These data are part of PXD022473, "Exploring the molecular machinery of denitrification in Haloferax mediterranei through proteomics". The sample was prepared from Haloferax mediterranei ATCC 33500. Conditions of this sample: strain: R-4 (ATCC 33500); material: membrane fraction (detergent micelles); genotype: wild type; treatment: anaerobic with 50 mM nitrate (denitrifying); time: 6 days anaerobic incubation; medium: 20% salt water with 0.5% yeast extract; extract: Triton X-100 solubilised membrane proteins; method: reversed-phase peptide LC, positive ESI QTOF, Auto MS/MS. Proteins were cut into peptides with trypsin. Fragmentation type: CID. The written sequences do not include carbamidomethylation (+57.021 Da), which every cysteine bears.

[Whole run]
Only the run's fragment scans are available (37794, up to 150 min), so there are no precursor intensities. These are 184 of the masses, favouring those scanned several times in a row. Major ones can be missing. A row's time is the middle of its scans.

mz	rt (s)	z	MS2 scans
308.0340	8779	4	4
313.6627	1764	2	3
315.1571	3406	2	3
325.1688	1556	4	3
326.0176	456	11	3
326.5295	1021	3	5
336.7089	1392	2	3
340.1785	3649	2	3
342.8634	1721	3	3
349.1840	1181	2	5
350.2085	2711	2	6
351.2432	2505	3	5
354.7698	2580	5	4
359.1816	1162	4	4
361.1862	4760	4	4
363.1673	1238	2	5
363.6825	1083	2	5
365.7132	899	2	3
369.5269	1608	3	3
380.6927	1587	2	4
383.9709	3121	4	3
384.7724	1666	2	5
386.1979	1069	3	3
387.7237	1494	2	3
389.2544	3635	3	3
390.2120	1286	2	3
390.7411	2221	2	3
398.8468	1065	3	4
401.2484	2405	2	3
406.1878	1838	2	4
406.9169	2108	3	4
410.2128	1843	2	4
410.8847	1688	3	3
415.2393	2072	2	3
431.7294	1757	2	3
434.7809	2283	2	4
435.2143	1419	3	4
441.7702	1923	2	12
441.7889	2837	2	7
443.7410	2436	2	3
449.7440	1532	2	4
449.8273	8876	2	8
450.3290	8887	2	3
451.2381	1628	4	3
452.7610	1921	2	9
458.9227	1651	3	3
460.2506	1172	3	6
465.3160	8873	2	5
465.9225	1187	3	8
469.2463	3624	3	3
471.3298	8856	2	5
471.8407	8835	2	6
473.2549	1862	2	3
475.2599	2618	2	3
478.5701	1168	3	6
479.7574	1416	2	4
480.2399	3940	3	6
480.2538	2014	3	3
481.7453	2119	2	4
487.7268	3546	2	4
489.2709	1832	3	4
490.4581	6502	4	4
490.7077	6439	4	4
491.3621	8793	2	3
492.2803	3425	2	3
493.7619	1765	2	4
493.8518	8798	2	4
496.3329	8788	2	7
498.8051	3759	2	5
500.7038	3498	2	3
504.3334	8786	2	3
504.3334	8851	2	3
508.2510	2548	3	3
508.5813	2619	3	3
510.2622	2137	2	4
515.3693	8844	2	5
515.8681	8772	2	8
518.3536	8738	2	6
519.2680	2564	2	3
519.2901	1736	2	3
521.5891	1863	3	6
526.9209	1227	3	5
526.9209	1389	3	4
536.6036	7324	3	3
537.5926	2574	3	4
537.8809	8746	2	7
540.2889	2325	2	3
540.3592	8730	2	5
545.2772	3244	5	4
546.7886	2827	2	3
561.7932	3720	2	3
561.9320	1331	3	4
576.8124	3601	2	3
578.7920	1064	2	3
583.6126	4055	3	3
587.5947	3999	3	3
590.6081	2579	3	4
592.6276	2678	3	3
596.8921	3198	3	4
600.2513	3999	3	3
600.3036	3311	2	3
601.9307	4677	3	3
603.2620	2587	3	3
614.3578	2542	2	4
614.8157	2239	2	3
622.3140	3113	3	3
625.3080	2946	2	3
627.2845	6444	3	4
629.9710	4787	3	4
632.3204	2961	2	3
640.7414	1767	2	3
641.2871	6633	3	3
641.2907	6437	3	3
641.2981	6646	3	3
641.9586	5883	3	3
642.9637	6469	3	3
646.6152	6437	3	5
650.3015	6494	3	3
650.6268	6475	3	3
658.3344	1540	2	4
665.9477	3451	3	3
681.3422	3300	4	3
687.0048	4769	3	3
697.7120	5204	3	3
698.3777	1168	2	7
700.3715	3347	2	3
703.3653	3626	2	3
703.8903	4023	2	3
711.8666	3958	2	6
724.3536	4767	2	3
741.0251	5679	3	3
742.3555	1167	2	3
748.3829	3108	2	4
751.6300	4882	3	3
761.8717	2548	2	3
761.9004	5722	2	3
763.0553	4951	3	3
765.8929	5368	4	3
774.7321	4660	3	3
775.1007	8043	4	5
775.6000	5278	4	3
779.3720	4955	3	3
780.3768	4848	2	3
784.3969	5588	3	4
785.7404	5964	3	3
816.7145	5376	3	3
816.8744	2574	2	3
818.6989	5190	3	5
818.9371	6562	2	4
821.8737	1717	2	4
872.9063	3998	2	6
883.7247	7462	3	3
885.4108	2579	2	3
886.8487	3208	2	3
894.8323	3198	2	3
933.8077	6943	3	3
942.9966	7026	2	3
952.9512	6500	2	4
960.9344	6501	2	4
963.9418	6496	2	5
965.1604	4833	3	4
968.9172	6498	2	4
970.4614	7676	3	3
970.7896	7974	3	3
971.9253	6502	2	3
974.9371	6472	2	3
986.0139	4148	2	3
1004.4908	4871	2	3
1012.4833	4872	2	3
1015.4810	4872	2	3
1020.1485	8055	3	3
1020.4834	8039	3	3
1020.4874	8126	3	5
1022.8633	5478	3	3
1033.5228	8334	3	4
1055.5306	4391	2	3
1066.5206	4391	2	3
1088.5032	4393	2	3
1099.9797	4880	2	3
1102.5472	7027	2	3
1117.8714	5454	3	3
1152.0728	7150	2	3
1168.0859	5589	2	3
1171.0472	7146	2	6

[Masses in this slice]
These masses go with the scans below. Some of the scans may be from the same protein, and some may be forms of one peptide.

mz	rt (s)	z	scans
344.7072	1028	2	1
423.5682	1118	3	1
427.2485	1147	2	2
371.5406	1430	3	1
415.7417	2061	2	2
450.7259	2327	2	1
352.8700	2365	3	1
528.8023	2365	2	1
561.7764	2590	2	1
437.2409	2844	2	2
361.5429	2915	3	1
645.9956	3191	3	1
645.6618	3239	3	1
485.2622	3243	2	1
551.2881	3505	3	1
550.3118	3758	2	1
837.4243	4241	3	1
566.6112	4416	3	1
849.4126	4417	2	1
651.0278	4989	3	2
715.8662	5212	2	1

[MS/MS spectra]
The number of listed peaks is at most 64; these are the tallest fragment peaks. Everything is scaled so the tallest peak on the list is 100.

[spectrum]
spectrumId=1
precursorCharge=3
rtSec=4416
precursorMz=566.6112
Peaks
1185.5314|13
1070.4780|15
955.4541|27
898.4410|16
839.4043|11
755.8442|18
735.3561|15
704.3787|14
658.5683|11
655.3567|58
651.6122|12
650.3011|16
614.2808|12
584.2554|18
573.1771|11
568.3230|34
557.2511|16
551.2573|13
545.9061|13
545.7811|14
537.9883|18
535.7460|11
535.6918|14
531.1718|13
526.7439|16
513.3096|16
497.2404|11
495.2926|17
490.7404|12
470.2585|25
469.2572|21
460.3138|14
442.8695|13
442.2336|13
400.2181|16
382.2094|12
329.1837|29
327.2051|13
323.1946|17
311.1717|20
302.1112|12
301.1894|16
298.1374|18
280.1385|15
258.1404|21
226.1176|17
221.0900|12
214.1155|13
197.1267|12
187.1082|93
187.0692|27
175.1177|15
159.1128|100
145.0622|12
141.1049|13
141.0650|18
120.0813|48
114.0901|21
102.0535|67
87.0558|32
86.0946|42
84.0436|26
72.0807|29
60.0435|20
Plausible peptides: {"SVAAAIDDGGGESVFFR": "99%"}
Protein: Oxidoreductase (C439_04575, M0J4G9)
Fragment annotation: a2 at 159.1128 | b2 at 187.1082 | imm(E) at 102.0535 | y5 at 655.3567 | imm(F) at 120.0813 | imm(L/I) at 86.0946 | y4 at 568.3230 | b4 at 329.1837 | imm(V) at 72.0807 | internal GE at 187.0692 | y9 at 955.4541 | imm(E-H2O) at 84.0436 | b3 at 258.1404 | y3 at 469.2572 | a1 at 60.0435 | b4-H2O at 311.1717 | y11-H2O^2 at 584.2554 | b6-H2O at 495.2926 | b5 at 400.2181 | y10-H2O^2 at 526.7439 | b6 at 513.3096 | a4 at 301.1894 | y8 at 898.4410 | y10 at 1070.4780 | y1 at 175.1177 | y11 at 1185.5314 | internal AAAI at 327.2051 | b5-H2O at 382.2094 | b10-H2O at 839.4043 | y10^2 at 535.7460

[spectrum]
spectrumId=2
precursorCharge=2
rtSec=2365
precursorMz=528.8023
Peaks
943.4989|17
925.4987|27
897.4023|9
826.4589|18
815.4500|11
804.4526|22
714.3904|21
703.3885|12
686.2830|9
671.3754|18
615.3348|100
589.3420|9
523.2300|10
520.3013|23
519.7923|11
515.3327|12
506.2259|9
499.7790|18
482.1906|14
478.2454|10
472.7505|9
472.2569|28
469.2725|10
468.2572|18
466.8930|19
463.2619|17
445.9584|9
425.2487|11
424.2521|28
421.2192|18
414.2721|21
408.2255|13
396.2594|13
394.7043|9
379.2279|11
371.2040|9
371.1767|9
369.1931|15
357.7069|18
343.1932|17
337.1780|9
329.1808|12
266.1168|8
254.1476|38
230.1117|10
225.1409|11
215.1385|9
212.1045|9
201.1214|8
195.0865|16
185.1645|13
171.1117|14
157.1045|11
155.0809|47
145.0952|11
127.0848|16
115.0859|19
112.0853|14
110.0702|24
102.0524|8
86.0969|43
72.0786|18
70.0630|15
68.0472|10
Plausible peptides: {"LGATVFVHGR": "99%"}
Protein: Oxidoreductase (C439_04575, M0J4G9)
Fragment annotation: y5 at 615.3348 | imm(L/I) at 86.0969 | y9^2 at 472.2569 | b5-H2O at 424.2521 | y9-H2O at 925.4987 | imm(H) at 110.0702 | y6 at 714.3904 | imm(V) at 72.0786 | y6^2 at 357.7069 | y4 at 468.2572 | b4 at 343.1932 | y9-H2O^2 at 463.2619 | y9 at 943.4989 | internal HG at 195.0865 | y3 at 369.1931 | imm(R-NH3) at 112.0853 | b2 at 171.1117 | y7^2 at 408.2255 | internal GATV at 329.1808 | prec-H2O^2 at 519.7923 | y7 at 815.4500 | internal GAT at 230.1117 | b6 at 589.3420 | internal TV at 201.1214

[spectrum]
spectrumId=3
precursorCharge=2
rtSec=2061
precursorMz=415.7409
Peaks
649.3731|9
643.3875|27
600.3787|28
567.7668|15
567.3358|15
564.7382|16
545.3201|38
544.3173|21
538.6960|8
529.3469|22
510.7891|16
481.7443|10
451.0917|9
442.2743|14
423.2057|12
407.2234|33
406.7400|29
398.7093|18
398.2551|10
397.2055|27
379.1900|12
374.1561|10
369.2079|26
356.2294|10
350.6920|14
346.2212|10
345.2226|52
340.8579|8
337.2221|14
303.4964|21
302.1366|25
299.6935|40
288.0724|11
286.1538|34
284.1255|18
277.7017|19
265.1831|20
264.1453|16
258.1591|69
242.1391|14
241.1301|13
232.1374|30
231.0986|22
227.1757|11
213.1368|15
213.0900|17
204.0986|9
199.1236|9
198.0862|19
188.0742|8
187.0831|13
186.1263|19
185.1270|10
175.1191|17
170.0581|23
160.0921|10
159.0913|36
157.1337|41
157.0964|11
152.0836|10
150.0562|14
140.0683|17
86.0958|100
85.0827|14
Plausible peptides: {"ETALALGR": "99%"}
Protein: Oxidoreductase (C439_04575, M0J4G9)
Fragment annotation: imm(L/I) at 86.0958 | y3 at 345.2226 | prec-NH3^2 at 407.2234 | y2 at 232.1374 | prec-H2O^2 at 406.7400 | y6 at 600.3787 | b4-H2O at 397.2055 | b3 at 302.1366 | b2 at 231.0986 | y5 at 529.3469 | b3-H2O at 284.1255 | y1 at 175.1191 | b2-H2O at 213.0900

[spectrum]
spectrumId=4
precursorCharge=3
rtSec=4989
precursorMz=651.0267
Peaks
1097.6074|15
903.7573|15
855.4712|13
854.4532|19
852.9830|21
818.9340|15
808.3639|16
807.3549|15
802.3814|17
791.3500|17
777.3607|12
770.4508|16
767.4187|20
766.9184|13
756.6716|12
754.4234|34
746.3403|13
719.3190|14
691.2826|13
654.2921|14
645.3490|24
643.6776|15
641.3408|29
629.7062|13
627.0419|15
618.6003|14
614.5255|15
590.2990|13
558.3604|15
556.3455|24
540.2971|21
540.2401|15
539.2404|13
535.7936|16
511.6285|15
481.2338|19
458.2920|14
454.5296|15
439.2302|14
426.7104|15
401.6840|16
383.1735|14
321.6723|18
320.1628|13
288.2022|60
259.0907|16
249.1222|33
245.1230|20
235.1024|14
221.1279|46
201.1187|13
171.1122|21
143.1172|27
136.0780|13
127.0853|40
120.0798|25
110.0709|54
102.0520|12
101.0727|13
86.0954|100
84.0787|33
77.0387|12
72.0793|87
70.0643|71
Plausible peptides: {"TFAVNHLAPFVLTHDLR": "99%"}
Protein: Oxidoreductase (C439_04575, M0J4G9)
Fragment annotation: imm(L/I) at 86.0954 | imm(V) at 72.0793 | imm(P) at 70.0643 | y2 at 288.2022 | imm(H) at 110.0709 | a2 at 221.1279 | y6 at 754.4234 | b2 at 249.1222 | y5 at 641.3408 | internal AV-CO at 143.1172 | imm(F) at 120.0798 | prec-NH3^3 at 645.3490 | y4 at 540.2971 | internal AV at 171.1122 | y13^2+i at 767.4187 | b8 at 854.4532 | y9 at 1097.6074 | b3 at 320.1628 | y13^2 at 766.9184

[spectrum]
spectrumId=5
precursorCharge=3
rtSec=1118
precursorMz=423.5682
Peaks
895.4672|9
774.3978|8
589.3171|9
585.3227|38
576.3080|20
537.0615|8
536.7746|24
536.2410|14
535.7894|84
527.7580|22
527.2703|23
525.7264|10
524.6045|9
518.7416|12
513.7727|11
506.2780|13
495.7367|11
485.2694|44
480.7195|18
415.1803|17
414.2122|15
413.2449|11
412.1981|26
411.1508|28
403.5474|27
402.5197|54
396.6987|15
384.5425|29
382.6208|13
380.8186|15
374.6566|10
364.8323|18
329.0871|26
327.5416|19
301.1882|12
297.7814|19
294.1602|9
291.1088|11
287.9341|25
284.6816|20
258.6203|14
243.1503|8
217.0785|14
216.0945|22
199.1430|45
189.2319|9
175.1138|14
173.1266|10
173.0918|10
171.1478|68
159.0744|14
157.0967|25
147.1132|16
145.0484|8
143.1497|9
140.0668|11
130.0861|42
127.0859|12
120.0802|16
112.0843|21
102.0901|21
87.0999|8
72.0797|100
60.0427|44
Plausible peptides: {"VVTVSSEVHRR": "35%"}
Protein: Oxidoreductase (C439_04575, M0J4G9), if the peptide is right
Fragment annotation: imm(V) at 72.0797 | y9^2 at 535.7894 | a2 at 171.1478 | b2 at 199.1430 | y8^2 at 485.2694 | y10^2 at 585.3227 | y9-NH3^2 at 527.2703 | y10-H2O^2 at 576.3080

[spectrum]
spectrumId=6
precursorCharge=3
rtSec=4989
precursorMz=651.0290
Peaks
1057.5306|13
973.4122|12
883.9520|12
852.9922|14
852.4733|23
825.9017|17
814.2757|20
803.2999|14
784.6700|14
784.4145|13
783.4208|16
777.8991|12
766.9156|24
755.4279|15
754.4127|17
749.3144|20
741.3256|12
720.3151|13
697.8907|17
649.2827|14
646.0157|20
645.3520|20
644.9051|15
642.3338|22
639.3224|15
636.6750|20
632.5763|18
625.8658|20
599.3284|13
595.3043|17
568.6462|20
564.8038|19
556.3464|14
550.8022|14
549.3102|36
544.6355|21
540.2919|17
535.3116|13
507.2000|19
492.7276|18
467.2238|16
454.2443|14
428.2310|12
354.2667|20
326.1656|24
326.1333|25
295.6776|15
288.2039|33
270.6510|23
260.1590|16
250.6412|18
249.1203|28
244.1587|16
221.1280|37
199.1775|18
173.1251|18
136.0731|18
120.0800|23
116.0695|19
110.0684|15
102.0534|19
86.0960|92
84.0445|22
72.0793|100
The same precursor as scan 4 and at about the same time. Shared peaks include that scan's b2, y2, y4, y6 and y13^2.
Plausible peptides: {"TFAVNHLAPFVLTHDLR": "90%"}
Protein: Oxidoreductase (C439_04575, M0J4G9)
Fragment annotation: imm(V) at 72.0793 | imm(L/I) at 86.0960 | a2 at 221.1280 | y9^2 at 549.3102 | y2 at 288.2039 | b2 at 249.1203 | y13^2 at 766.9156 | y4^2 at 270.6510 | imm(F) at 120.0800 | prec-NH3^3 at 645.3520 | y4 at 540.2919 | b13-NH3^2 at 697.8907 | y6 at 754.4127 | b7 at 783.4208 | internal LTHD at 467.2238 | imm(H) at 110.0684 | b11^2 at 599.3284

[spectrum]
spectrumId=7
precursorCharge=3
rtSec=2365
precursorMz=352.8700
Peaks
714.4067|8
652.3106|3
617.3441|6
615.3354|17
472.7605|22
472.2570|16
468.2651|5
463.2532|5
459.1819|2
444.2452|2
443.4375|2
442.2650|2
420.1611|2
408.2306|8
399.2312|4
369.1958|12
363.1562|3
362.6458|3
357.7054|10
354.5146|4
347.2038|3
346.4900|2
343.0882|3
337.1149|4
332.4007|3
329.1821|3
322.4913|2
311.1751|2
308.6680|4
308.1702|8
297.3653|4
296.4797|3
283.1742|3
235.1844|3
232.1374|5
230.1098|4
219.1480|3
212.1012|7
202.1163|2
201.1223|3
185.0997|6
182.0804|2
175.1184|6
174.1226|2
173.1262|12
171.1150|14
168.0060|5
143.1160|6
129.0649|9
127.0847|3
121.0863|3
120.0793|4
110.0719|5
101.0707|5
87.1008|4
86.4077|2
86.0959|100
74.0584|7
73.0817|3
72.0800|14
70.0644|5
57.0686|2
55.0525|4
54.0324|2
Same neutral mass as scan 2, at another charge and at about the same time. Shared peaks include that scan's b2, y3, y4, y5, y6, y6^2, y7^2 and y9^2.
Plausible peptides: {"LGATVFVHGR": "99%"}
Protein: Oxidoreductase (C439_04575, M0J4G9)
Fragment annotation: imm(L/I) at 86.0959 | y5 at 615.3354 | y9^2 at 472.2570 | imm(V) at 72.0800 | b2 at 171.1150 | y3 at 369.1958 | internal TV-CO at 173.1262 | y6^2 at 357.7054 | internal GA at 129.0649 | y5^2 at 308.1702 | y7^2 at 408.2306 | y6 at 714.4067 | imm(T) at 74.0584 | a2 at 143.1160 | y1 at 175.1184 | y3^2 at 185.0997 | y9-H2O^2 at 463.2532 | y2 at 232.1374 | y4 at 468.2651 | imm(H) at 110.0719 | internal GA-CO at 101.0707 | imm(F) at 120.0793 | imm(L/I)+i at 87.1008 | internal GATV at 329.1821 | internal TV at 201.1223 | b5 at 442.2650

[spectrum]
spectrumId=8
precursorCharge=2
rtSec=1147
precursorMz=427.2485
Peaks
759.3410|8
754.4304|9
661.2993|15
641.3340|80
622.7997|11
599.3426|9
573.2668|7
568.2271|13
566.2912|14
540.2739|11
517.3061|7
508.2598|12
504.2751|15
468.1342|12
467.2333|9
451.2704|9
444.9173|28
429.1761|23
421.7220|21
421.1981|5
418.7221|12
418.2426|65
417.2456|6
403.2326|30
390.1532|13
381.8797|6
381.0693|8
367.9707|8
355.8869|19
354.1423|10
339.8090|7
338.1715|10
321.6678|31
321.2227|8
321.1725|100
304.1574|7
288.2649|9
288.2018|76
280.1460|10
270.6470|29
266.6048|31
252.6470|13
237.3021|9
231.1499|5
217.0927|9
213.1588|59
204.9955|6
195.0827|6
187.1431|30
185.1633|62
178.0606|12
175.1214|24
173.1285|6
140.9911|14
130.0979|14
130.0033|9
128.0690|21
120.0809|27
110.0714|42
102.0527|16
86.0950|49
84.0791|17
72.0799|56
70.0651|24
Compared with scan 4, this peptide measures about 1097.58 Da lighter. Recurring here: that scan's y2, y5 and y6.
Plausible peptides: {"VLTHDLR": "99%"}
Protein: Oxidoreductase (C439_04575, M0J4G9)
Fragment annotation: y5^2 at 321.1725 | y5 at 641.3340 | y2 at 288.2018 | prec-H2O^2 at 418.2426 | a2 at 185.1633 | b2 at 213.1588 | imm(V) at 72.0799 | imm(L/I) at 86.0950 | imm(H) at 110.0714 | y3 at 403.2326 | y4^2 at 270.6470 | y1 at 175.1214 | b5 at 566.2912 | internal THD at 354.1423 | y6 at 754.4304 | b4 at 451.2704

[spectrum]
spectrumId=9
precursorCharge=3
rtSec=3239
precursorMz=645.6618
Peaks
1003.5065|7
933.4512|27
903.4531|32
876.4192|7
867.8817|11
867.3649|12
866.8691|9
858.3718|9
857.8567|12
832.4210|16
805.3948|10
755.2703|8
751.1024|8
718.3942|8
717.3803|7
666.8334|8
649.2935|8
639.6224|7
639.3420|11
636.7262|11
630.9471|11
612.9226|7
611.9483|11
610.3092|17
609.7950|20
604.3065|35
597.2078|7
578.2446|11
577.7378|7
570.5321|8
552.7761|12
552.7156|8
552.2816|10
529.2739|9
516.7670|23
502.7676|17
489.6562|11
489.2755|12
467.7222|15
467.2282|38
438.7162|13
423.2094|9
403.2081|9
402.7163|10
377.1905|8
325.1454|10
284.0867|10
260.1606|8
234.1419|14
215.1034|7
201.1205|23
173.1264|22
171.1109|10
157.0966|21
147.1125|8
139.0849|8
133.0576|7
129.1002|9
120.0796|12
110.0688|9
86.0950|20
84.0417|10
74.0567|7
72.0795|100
Plausible peptides: {"(ac)-SHRPEVGAGVADIDLSNR": "99%"}
Protein: Oxidoreductase (C439_04575, M0J4G9)
Fragment annotation: imm(V) at 72.0795 | b9^2 at 467.2282 | y5 at 604.3065 | y8 at 903.4531 | b9 at 933.4512 | b10^2 at 516.7670 | internal VG at 157.0966 | b12^2 at 609.7950 | imm(L/I) at 86.0950 | y7 at 832.4210 | b8^2 at 438.7162 | y4 at 489.2755 | b7 at 805.3948 | b11^2 at 552.2816 | internal VA at 171.1109 | b3 at 423.2094 | b7^2 at 403.2081 | internal VG-CO at 129.1002 | imm(H) at 110.0688 | b5 at 649.2935 | y6 at 717.3803 | b8 at 876.4192

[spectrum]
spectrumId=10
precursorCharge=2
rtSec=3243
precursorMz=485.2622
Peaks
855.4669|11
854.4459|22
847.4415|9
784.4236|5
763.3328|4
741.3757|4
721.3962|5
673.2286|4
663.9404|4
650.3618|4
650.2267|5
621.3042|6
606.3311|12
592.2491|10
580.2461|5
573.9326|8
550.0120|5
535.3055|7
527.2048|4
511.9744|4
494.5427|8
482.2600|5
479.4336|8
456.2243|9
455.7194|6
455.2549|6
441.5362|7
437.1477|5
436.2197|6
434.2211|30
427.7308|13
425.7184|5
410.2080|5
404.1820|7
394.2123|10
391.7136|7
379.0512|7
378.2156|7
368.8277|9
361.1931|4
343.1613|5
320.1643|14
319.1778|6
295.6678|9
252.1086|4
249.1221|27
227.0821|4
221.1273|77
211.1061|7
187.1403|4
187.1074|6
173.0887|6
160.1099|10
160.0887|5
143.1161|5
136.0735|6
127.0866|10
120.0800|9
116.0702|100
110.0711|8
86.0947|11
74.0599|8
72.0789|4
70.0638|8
Compared with scan 4, the neutral mass is about 981.55 Da lighter. Shared peaks include that scan's b2, b3 and b8.
Plausible peptides: {"TFAVNHLAP": "90%"}
Protein: Oxidoreductase (C439_04575, M0J4G9)
Fragment annotation: y1 at 116.0702 | a2 at 221.1273 | b2 at 249.1221 | b8 at 854.4459 | b3 at 320.1643 | b8^2 at 427.7308 | imm(L/I) at 86.0947 | imm(F) at 120.0800 | imm(H) at 110.0711 | imm(P) at 70.0638 | a1 at 74.0599 | y2 at 187.1074 | y7 at 721.3962 | y6 at 650.3618 | internal NH at 252.1086 | imm(V) at 72.0789

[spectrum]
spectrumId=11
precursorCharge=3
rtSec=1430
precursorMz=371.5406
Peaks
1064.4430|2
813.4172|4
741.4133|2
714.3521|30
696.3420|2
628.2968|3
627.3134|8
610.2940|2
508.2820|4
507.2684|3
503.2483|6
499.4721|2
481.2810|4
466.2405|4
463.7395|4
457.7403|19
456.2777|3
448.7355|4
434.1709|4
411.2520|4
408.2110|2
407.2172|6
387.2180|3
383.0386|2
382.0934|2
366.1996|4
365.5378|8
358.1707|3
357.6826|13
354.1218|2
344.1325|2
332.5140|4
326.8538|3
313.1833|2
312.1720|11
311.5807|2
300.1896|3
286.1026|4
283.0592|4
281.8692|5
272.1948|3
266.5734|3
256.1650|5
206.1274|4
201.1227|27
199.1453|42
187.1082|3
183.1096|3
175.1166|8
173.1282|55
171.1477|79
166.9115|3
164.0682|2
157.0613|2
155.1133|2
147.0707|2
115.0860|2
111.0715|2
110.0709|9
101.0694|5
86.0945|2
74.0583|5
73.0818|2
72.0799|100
Plausible peptides: {"VVTVSSEVHR": "99%"}
Protein: Oxidoreductase (C439_04575, M0J4G9)
Fragment annotation: imm(V) at 72.0799 | a2 at 171.1477 | internal VT-CO at 173.1282 | b2 at 199.1453 | y6 at 714.3521 | internal VT at 201.1227 | y8^2 at 457.7403 | y6^2 at 357.6826 | y2 at 312.1720 | imm(H) at 110.0709 | y1 at 175.1166 | prec-H2O^3 at 365.5378 | y5 at 627.3134 | y7^2 at 407.2172 | y3^2 at 206.1274 | y8-H2O^2 at 448.7355 | y3 at 411.2520 | y7 at 813.4172 | a3 at 272.1948 | b3 at 300.1896 | y9^2 at 507.2684 | internal VS at 187.1082 | imm(V)+i at 73.0818 | y5-NH3 at 610.2940 | y6-H2O at 696.3420

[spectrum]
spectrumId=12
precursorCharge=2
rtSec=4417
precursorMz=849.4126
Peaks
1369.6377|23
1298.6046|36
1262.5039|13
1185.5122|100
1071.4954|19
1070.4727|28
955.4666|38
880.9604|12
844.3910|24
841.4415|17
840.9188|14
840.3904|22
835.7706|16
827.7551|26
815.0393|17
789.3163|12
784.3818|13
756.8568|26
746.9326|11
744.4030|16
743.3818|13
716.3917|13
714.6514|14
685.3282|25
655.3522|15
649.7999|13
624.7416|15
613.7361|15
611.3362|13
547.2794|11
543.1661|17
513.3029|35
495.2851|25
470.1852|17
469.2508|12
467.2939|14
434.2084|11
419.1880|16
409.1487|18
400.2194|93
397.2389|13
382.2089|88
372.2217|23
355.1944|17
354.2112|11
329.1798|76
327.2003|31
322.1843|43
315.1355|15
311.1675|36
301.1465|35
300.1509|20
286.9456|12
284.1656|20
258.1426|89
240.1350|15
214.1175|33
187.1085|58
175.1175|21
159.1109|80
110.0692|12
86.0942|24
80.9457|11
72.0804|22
The same neutral mass as scan 1, at another charge and at about the same time. Recurring here: that scan's b5, b6, y1, y3, y5, y9, y10 and y11.
Plausible peptides: {"SVAAAIDDGGGESVFFR": "99%"}
Protein: Oxidoreductase (C439_04575, M0J4G9)
Fragment annotation: y11 at 1185.5122 | b5 at 400.2194 | b3 at 258.1426 | b5-H2O at 382.2089 | a2 at 159.1109 | b4 at 329.1798 | b2 at 187.1085 | y2 at 322.1843 | y9 at 955.4666 | b4-H2O at 311.1675 | y12 at 1298.6046 | b6 at 513.3029 | internal AAA at 214.1175 | internal AAAI at 327.2003 | y10 at 1070.4727 | y13^2 at 685.3282 | b6-H2O at 495.2851 | imm(L/I) at 86.0942 | y13 at 1369.6377 | a5 at 372.2217 | imm(V) at 72.0804 | prec-H2O^2 at 840.3904 | y1 at 175.1175 | y5 at 655.3522 | b3-H2O at 240.1350 | y12^2 at 649.7999 | y6 at 784.3818 | y3 at 469.2508

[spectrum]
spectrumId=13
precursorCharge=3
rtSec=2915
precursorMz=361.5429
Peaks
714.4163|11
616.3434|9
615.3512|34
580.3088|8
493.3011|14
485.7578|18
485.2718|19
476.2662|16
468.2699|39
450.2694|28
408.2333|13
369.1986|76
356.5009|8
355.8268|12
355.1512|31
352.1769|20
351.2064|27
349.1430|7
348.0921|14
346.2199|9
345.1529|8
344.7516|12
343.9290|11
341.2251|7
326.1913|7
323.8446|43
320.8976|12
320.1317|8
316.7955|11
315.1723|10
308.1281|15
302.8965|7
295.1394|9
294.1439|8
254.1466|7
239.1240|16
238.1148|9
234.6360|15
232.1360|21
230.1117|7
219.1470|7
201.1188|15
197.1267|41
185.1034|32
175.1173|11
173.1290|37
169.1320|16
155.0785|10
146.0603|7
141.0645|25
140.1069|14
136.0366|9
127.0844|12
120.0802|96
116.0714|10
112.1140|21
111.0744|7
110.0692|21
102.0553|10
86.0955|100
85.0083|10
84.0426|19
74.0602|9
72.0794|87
Compared with scan 2, this peptide measures about 26.02 Da heavier. Shared peaks include scan 2's y3 and y7^2. Moved by the same mass: that scan's b2 to 197.1267, b6 to 615.3512.
Plausible peptides: {"(+26)-LGATVFVHGR": "80%"}
Protein: Oxidoreductase (C439_04575, M0J4G9), if the peptide is right
Fragment annotation: imm(L/I) at 86.0955 | imm(F) at 120.0802 | imm(V) at 72.0794 | y3 at 369.1986 | b2 at 197.1267 | y4 at 468.2699 | b6 at 615.3512 | y3^2 at 185.1034 | b5-H2O at 450.2694 | b4-H2O at 351.2064 | y2 at 232.1360 | imm(H) at 110.0692 | a1 at 112.1140 | y3-NH3 at 352.1769 | a2 at 169.1320 | y4^2 at 234.6360 | b1 at 140.1069 | y7^2 at 408.2333 | b7 at 714.4163 | y1 at 175.1173 | y9^3 at 315.1723 | imm(T) at 74.0602 | internal GAT at 230.1117

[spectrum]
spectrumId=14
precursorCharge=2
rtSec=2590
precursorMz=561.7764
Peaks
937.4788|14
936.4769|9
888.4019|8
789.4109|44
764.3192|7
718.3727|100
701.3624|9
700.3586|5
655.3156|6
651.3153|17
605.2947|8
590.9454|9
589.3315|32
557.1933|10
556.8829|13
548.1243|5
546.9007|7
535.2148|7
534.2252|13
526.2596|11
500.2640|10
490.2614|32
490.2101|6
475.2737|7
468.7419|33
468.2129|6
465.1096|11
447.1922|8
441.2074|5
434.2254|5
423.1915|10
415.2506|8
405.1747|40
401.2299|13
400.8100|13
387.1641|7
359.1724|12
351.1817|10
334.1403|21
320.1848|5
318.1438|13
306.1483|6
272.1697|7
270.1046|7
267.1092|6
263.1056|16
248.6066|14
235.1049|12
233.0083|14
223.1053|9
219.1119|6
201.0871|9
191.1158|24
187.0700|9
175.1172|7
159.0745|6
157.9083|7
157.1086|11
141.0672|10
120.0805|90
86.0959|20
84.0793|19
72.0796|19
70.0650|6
Plausible peptides: {"ADFAEVDTVR": "99%"}
Protein: Oxidoreductase (C439_04575, M0J4G9)
Fragment annotation: y6 at 718.3727 | imm(F) at 120.0805 | y7 at 789.4109 | b4 at 405.1747 | y8^2 at 468.7419 | y5 at 589.3315 | y4 at 490.2614 | internal FA-CO at 191.1158 | b3 at 334.1403 | imm(V) at 72.0796 | b5 at 534.2252 | y9^2 at 526.2596 | y1-H2O at 157.1086 | y6-NH3^2 at 351.1817 | b2 at 187.0700 | y8 at 936.4769 | internal AE at 201.0871 | y1 at 175.1172 | b4-H2O at 387.1641 | a2 at 159.0745 | a3 at 306.1483 | internal FA at 219.1119 | y6-H2O at 700.3586

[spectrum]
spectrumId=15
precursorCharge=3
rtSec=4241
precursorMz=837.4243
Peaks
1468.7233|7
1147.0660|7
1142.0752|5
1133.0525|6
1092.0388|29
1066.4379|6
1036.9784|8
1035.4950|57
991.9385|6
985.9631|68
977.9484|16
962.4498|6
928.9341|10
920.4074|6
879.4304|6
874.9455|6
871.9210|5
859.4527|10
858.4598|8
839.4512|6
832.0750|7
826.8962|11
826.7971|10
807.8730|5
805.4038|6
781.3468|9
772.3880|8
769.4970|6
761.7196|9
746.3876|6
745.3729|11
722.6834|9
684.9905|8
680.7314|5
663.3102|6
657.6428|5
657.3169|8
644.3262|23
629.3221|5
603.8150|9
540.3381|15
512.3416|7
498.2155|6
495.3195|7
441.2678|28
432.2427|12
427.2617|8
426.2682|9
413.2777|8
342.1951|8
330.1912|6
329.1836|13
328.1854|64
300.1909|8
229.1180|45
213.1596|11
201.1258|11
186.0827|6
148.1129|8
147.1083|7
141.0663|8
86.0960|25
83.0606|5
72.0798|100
Plausible peptides: {"LDVLVNNAGAHFSEGQLTPDGVEK": "99%"}
Protein: Oxidoreductase (C439_04575, M0J4G9)
Fragment annotation: imm(V) at 72.0798 | y19^2 at 985.9631 | b3 at 328.1854 | y20^2 at 1035.4950 | b2 at 229.1180 | y21^2 at 1092.0388 | b4 at 441.2678 | imm(L/I) at 86.0960 | y6 at 644.3262 | b5 at 540.3381 | y4 at 432.2427 | internal VL at 213.1596 | b16^2 at 826.8962 | y7 at 745.3729 | a2 at 201.1258 | y18^2 at 928.9341 | internal VLVN at 426.2682 | y8 at 858.4598 | a4 at 413.2777 | a3 at 300.1909 | a5 at 512.3416 | internal PDGVE at 498.2155 | b8 at 839.4512 | b17-NH3^2 at 874.9455 | y22-NH3^2 at 1133.0525 | y17^2 at 871.9210

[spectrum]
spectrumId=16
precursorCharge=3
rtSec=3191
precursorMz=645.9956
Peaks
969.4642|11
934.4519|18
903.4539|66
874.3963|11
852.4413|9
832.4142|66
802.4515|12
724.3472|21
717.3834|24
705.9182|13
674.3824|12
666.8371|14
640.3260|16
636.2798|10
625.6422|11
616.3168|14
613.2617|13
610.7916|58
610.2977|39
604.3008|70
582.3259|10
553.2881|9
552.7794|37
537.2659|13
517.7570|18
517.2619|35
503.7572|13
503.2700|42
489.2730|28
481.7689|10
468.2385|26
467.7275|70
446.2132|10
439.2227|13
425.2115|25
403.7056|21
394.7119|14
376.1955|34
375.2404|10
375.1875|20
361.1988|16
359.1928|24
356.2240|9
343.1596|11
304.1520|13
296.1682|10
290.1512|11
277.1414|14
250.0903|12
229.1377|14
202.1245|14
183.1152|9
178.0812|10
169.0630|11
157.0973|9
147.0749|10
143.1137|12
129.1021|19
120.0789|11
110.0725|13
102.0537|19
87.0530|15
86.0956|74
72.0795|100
Plausible peptides: {"(carb)-SHRPEVGAGVADIDLSNR": "35%"}
Protein: Oxidoreductase (C439_04575, M0J4G9), if the peptide is right
Fragment annotation: imm(V) at 72.0795 | imm(L/I) at 86.0956 | y5 at 604.3008 | b9^2 at 467.7275 | y8 at 903.4539 | y7 at 832.4142 | b12^2 at 610.2977 | b11^2 at 552.7794 | b10^2 at 517.2619 | y3 at 376.1955 | y4 at 489.2730 | y6 at 717.3834 | y6^2 at 359.1928 | b14^2 at 724.3472 | b7^2 at 403.7056 | b6^2 at 375.1875 | internal VG-CO at 129.1021 | imm(E) at 102.0537 | b9 at 934.4519 | prec-NH3^3 at 640.3260 | b13^2 at 666.8371 | imm(H) at 110.0725 | b8^2 at 439.2227 | b2-H2O at 250.0903 | internal GVAD at 343.1596 | internal VG at 157.0973

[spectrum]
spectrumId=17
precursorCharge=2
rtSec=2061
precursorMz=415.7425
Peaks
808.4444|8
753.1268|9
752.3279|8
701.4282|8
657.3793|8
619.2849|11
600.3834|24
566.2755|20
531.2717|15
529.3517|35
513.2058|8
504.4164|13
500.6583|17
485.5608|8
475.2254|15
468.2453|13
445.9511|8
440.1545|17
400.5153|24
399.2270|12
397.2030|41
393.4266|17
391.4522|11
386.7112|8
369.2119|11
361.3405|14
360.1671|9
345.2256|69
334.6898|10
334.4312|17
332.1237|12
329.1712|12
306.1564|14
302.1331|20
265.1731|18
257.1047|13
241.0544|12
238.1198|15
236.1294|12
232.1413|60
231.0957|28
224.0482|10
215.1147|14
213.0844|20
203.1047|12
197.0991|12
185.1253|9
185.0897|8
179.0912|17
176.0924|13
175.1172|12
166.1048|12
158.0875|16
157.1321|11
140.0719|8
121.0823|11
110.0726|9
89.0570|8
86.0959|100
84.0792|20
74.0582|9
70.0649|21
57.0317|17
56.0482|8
The same precursor as scan 3 and at about the same time. Recurring here: that scan's b2, b3, y1, y2, y3, y5 and y6.
Plausible peptides: {"ETALALGR": "99%"}
Protein: Oxidoreductase (C439_04575, M0J4G9)
Fragment annotation: imm(L/I) at 86.0959 | y3 at 345.2256 | y2 at 232.1413 | b4-H2O at 397.2030 | y5 at 529.3517 | b2 at 231.0957 | y6 at 600.3834 | b3 at 302.1331 | b2-H2O at 213.0844 | y5^2 at 265.1731 | y2-NH3 at 215.1147 | b5-H2O at 468.2453 | a2 at 203.1047 | y1 at 175.1172 | y7 at 701.4282

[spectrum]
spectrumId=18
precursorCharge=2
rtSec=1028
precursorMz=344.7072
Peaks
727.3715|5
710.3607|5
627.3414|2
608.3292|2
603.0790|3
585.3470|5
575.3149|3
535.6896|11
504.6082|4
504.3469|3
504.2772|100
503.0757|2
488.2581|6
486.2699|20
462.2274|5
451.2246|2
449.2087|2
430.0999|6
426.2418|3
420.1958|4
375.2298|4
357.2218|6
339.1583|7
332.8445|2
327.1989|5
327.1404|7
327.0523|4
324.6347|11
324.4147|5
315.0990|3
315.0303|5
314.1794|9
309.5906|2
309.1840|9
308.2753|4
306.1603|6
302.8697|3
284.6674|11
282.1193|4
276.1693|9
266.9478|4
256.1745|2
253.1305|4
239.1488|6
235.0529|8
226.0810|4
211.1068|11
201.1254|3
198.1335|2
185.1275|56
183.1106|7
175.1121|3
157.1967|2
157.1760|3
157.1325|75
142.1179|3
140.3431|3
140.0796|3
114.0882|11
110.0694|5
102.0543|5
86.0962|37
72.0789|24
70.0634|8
Plausible peptides: none found

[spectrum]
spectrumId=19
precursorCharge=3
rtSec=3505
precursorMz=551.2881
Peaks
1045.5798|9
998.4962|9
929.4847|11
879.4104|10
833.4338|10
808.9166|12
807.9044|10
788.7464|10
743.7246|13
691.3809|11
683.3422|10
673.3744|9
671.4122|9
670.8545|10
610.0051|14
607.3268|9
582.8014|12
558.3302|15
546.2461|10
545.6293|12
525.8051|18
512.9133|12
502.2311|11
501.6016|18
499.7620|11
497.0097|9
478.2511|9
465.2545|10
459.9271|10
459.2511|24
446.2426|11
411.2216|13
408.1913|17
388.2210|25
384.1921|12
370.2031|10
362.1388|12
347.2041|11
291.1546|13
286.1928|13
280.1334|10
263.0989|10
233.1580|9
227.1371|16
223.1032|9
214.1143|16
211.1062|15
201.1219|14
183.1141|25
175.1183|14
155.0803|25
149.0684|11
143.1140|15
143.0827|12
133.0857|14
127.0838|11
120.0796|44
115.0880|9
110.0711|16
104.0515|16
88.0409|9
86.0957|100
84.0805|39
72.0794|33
Plausible peptides: {"AGALCEPLSVGIHATR": "55%"}
Protein: L-threonine 3-dehydrogenase (C439_18293, M0IP87), if the peptide is right
Fragment annotation: imm(L/I) at 86.0957 | imm(V) at 72.0794 | y10^2 at 525.8051 | imm(H) at 110.0711 | y1 at 175.1183 | y3 at 347.2041 | b10 at 998.4962

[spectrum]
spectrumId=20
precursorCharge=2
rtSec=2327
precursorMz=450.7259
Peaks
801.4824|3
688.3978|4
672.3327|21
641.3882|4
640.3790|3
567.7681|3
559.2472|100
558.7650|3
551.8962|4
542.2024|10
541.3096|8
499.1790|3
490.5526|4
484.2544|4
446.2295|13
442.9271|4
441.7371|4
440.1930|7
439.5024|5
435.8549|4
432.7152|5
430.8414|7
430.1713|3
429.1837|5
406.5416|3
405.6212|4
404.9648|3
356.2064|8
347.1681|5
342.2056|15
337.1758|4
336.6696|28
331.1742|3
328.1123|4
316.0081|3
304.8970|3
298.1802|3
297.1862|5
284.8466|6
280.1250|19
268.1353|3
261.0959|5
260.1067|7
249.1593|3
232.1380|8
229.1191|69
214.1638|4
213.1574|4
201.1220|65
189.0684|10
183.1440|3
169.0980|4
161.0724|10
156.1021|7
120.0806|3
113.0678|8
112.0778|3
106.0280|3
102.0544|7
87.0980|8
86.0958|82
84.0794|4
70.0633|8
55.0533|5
Plausible peptides: {"DLLPDDGR": "75%"}
Protein: Oxidoreductase (C439_04575, M0J4G9), if the peptide is right
Fragment annotation: y5 at 559.2472 | imm(L/I) at 86.0958 | b2 at 229.1191 | a2 at 201.1220 | y6^2 at 336.6696 | y6 at 672.3327 | y5^2 at 280.1250 | b3 at 342.2056 | imm(P) at 70.0633 | y2 at 232.1380 | imm(L/I)+i at 87.0980 | y3 at 347.1681 | internal PDD at 328.1123

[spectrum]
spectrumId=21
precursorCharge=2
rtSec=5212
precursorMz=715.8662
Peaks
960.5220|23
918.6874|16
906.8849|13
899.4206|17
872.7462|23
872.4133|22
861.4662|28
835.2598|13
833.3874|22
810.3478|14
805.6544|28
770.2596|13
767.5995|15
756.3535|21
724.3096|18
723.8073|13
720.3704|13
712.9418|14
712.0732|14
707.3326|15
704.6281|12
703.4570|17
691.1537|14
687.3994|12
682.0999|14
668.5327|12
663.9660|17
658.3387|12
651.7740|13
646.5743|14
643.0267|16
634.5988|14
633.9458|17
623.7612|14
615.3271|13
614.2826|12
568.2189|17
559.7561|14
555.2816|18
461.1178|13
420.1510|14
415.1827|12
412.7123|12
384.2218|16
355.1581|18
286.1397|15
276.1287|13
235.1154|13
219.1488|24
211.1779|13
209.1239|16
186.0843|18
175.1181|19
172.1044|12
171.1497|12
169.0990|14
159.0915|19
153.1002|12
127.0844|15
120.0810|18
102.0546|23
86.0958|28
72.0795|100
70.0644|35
Plausible peptides: none found

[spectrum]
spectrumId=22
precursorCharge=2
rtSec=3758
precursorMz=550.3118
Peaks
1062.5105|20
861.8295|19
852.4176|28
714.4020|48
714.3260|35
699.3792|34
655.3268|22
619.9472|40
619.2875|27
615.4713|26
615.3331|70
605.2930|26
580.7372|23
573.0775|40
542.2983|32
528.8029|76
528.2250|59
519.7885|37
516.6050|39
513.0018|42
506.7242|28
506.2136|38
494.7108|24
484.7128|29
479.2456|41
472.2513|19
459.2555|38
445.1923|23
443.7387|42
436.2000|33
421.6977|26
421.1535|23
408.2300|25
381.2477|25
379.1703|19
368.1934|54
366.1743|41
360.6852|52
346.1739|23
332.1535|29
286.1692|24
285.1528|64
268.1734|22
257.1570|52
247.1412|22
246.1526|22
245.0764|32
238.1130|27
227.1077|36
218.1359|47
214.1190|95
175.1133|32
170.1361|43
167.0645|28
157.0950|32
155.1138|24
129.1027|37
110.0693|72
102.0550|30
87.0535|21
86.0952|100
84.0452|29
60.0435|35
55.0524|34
Relative to scan 2, this peptide measures about 43.02 Da heavier. Shared peaks include that scan's y5, y6, y7^2 and y9^2.
Plausible peptides: {"(carb)-LGATVFVHGR": "85%"}
Protein: Oxidoreductase (C439_04575, M0J4G9)
Fragment annotation: imm(L/I) at 86.0952 | b2 at 214.1190 | imm(H) at 110.0693 | y5 at 615.3331 | b3 at 285.1528 | b4-H2O at 368.1934 | a3 at 257.1570 | y6 at 714.4020 | a1 at 129.1027 | b1 at 157.0950 | y7^2 at 408.2300 | y9^2 at 472.2513

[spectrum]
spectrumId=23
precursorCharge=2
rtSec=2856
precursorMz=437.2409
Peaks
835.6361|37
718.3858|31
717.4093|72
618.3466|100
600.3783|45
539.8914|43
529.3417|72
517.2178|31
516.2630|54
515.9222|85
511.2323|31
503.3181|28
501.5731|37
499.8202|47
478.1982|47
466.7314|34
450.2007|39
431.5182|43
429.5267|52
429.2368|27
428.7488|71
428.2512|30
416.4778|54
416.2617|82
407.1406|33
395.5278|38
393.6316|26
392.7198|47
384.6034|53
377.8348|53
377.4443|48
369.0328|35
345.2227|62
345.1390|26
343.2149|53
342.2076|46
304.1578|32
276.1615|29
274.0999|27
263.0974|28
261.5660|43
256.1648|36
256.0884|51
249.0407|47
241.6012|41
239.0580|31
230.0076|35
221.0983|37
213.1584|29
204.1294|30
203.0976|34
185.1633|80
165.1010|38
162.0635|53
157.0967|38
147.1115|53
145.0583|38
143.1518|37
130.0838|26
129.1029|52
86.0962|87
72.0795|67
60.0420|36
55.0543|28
Relative to scan 17, the neutral mass is about 43.00 Da heavier. Recurring here: scan 17's y3, y5 and y6. Moved by the same mass: scan 17's b2 to 274.0999, b3 to 345.1390.
Plausible peptides: {"(carb)-ETALALGR": "80%"}
Protein: Oxidoreductase (C439_04575, M0J4G9), if the peptide is right
Fragment annotation: imm(L/I) at 86.0962 | y4 at 416.2617 | y5 at 529.3417 | y3 at 345.2227 | b2-H2O at 256.0884 | y7-H2O^2 at 342.2076 | y6 at 600.3783 | a1 at 145.0583 | b2 at 274.0999 | b3 at 345.1390

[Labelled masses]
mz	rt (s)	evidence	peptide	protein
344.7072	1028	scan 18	unassigned	-
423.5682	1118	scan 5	VVTVSSEVHRR (only a guess)	Oxidoreductase (M0J4G9), if the peptide is right
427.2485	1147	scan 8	VLTHDLR	Oxidoreductase (M0J4G9)
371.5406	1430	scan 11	VVTVSSEVHR	Oxidoreductase (M0J4G9)
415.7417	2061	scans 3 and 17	ETALALGR	Oxidoreductase (M0J4G9)
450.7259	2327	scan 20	DLLPDDGR (uncertain)	Oxidoreductase (M0J4G9), if the peptide is right
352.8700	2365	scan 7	LGATVFVHGR	Oxidoreductase (M0J4G9)
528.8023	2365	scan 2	LGATVFVHGR	Oxidoreductase (M0J4G9)
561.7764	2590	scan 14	ADFAEVDTVR	Oxidoreductase (M0J4G9)
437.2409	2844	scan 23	(carb)-ETALALGR (uncertain)	Oxidoreductase (M0J4G9), if the peptide is right
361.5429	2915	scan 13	(+26)-LGATVFVHGR (uncertain)	Oxidoreductase (M0J4G9), if the peptide is right
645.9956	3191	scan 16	(carb)-SHRPEVGAGVADIDLSNR (only a guess)	Oxidoreductase (M0J4G9), if the peptide is right
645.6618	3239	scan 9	(ac)-SHRPEVGAGVADIDLSNR	Oxidoreductase (M0J4G9)
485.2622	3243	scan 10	TFAVNHLAP	Oxidoreductase (M0J4G9)
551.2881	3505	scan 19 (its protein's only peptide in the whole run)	AGALCEPLSVGIHATR (uncertain)	L-threonine 3-dehydrogenase (M0IP87), if the peptide is right (rests on one peptide)
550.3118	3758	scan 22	(carb)-LGATVFVHGR	Oxidoreductase (M0J4G9)
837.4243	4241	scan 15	LDVLVNNAGAHFSEGQLTPDGVEK	Oxidoreductase (M0J4G9)
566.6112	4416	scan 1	SVAAAIDDGGGESVFFR	Oxidoreductase (M0J4G9)
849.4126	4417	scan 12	SVAAAIDDGGGESVFFR	Oxidoreductase (M0J4G9)
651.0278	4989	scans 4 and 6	TFAVNHLAPFVLTHDLR	Oxidoreductase (M0J4G9)
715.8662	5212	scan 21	unassigned	-

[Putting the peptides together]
- Scans 1, 2, 3, 4, 6, 7, 8, 9, 10, 11, 12, 14, 15, 17 and 22: 10 peptides of Oxidoreductase (C439_04575, M0J4G9). These scans cover residues 30-47, 61-78, 85-111, 124-164 and 173-182 of its 327 residues. Scans 5, 13, 16, 20 and 23 may belong here too.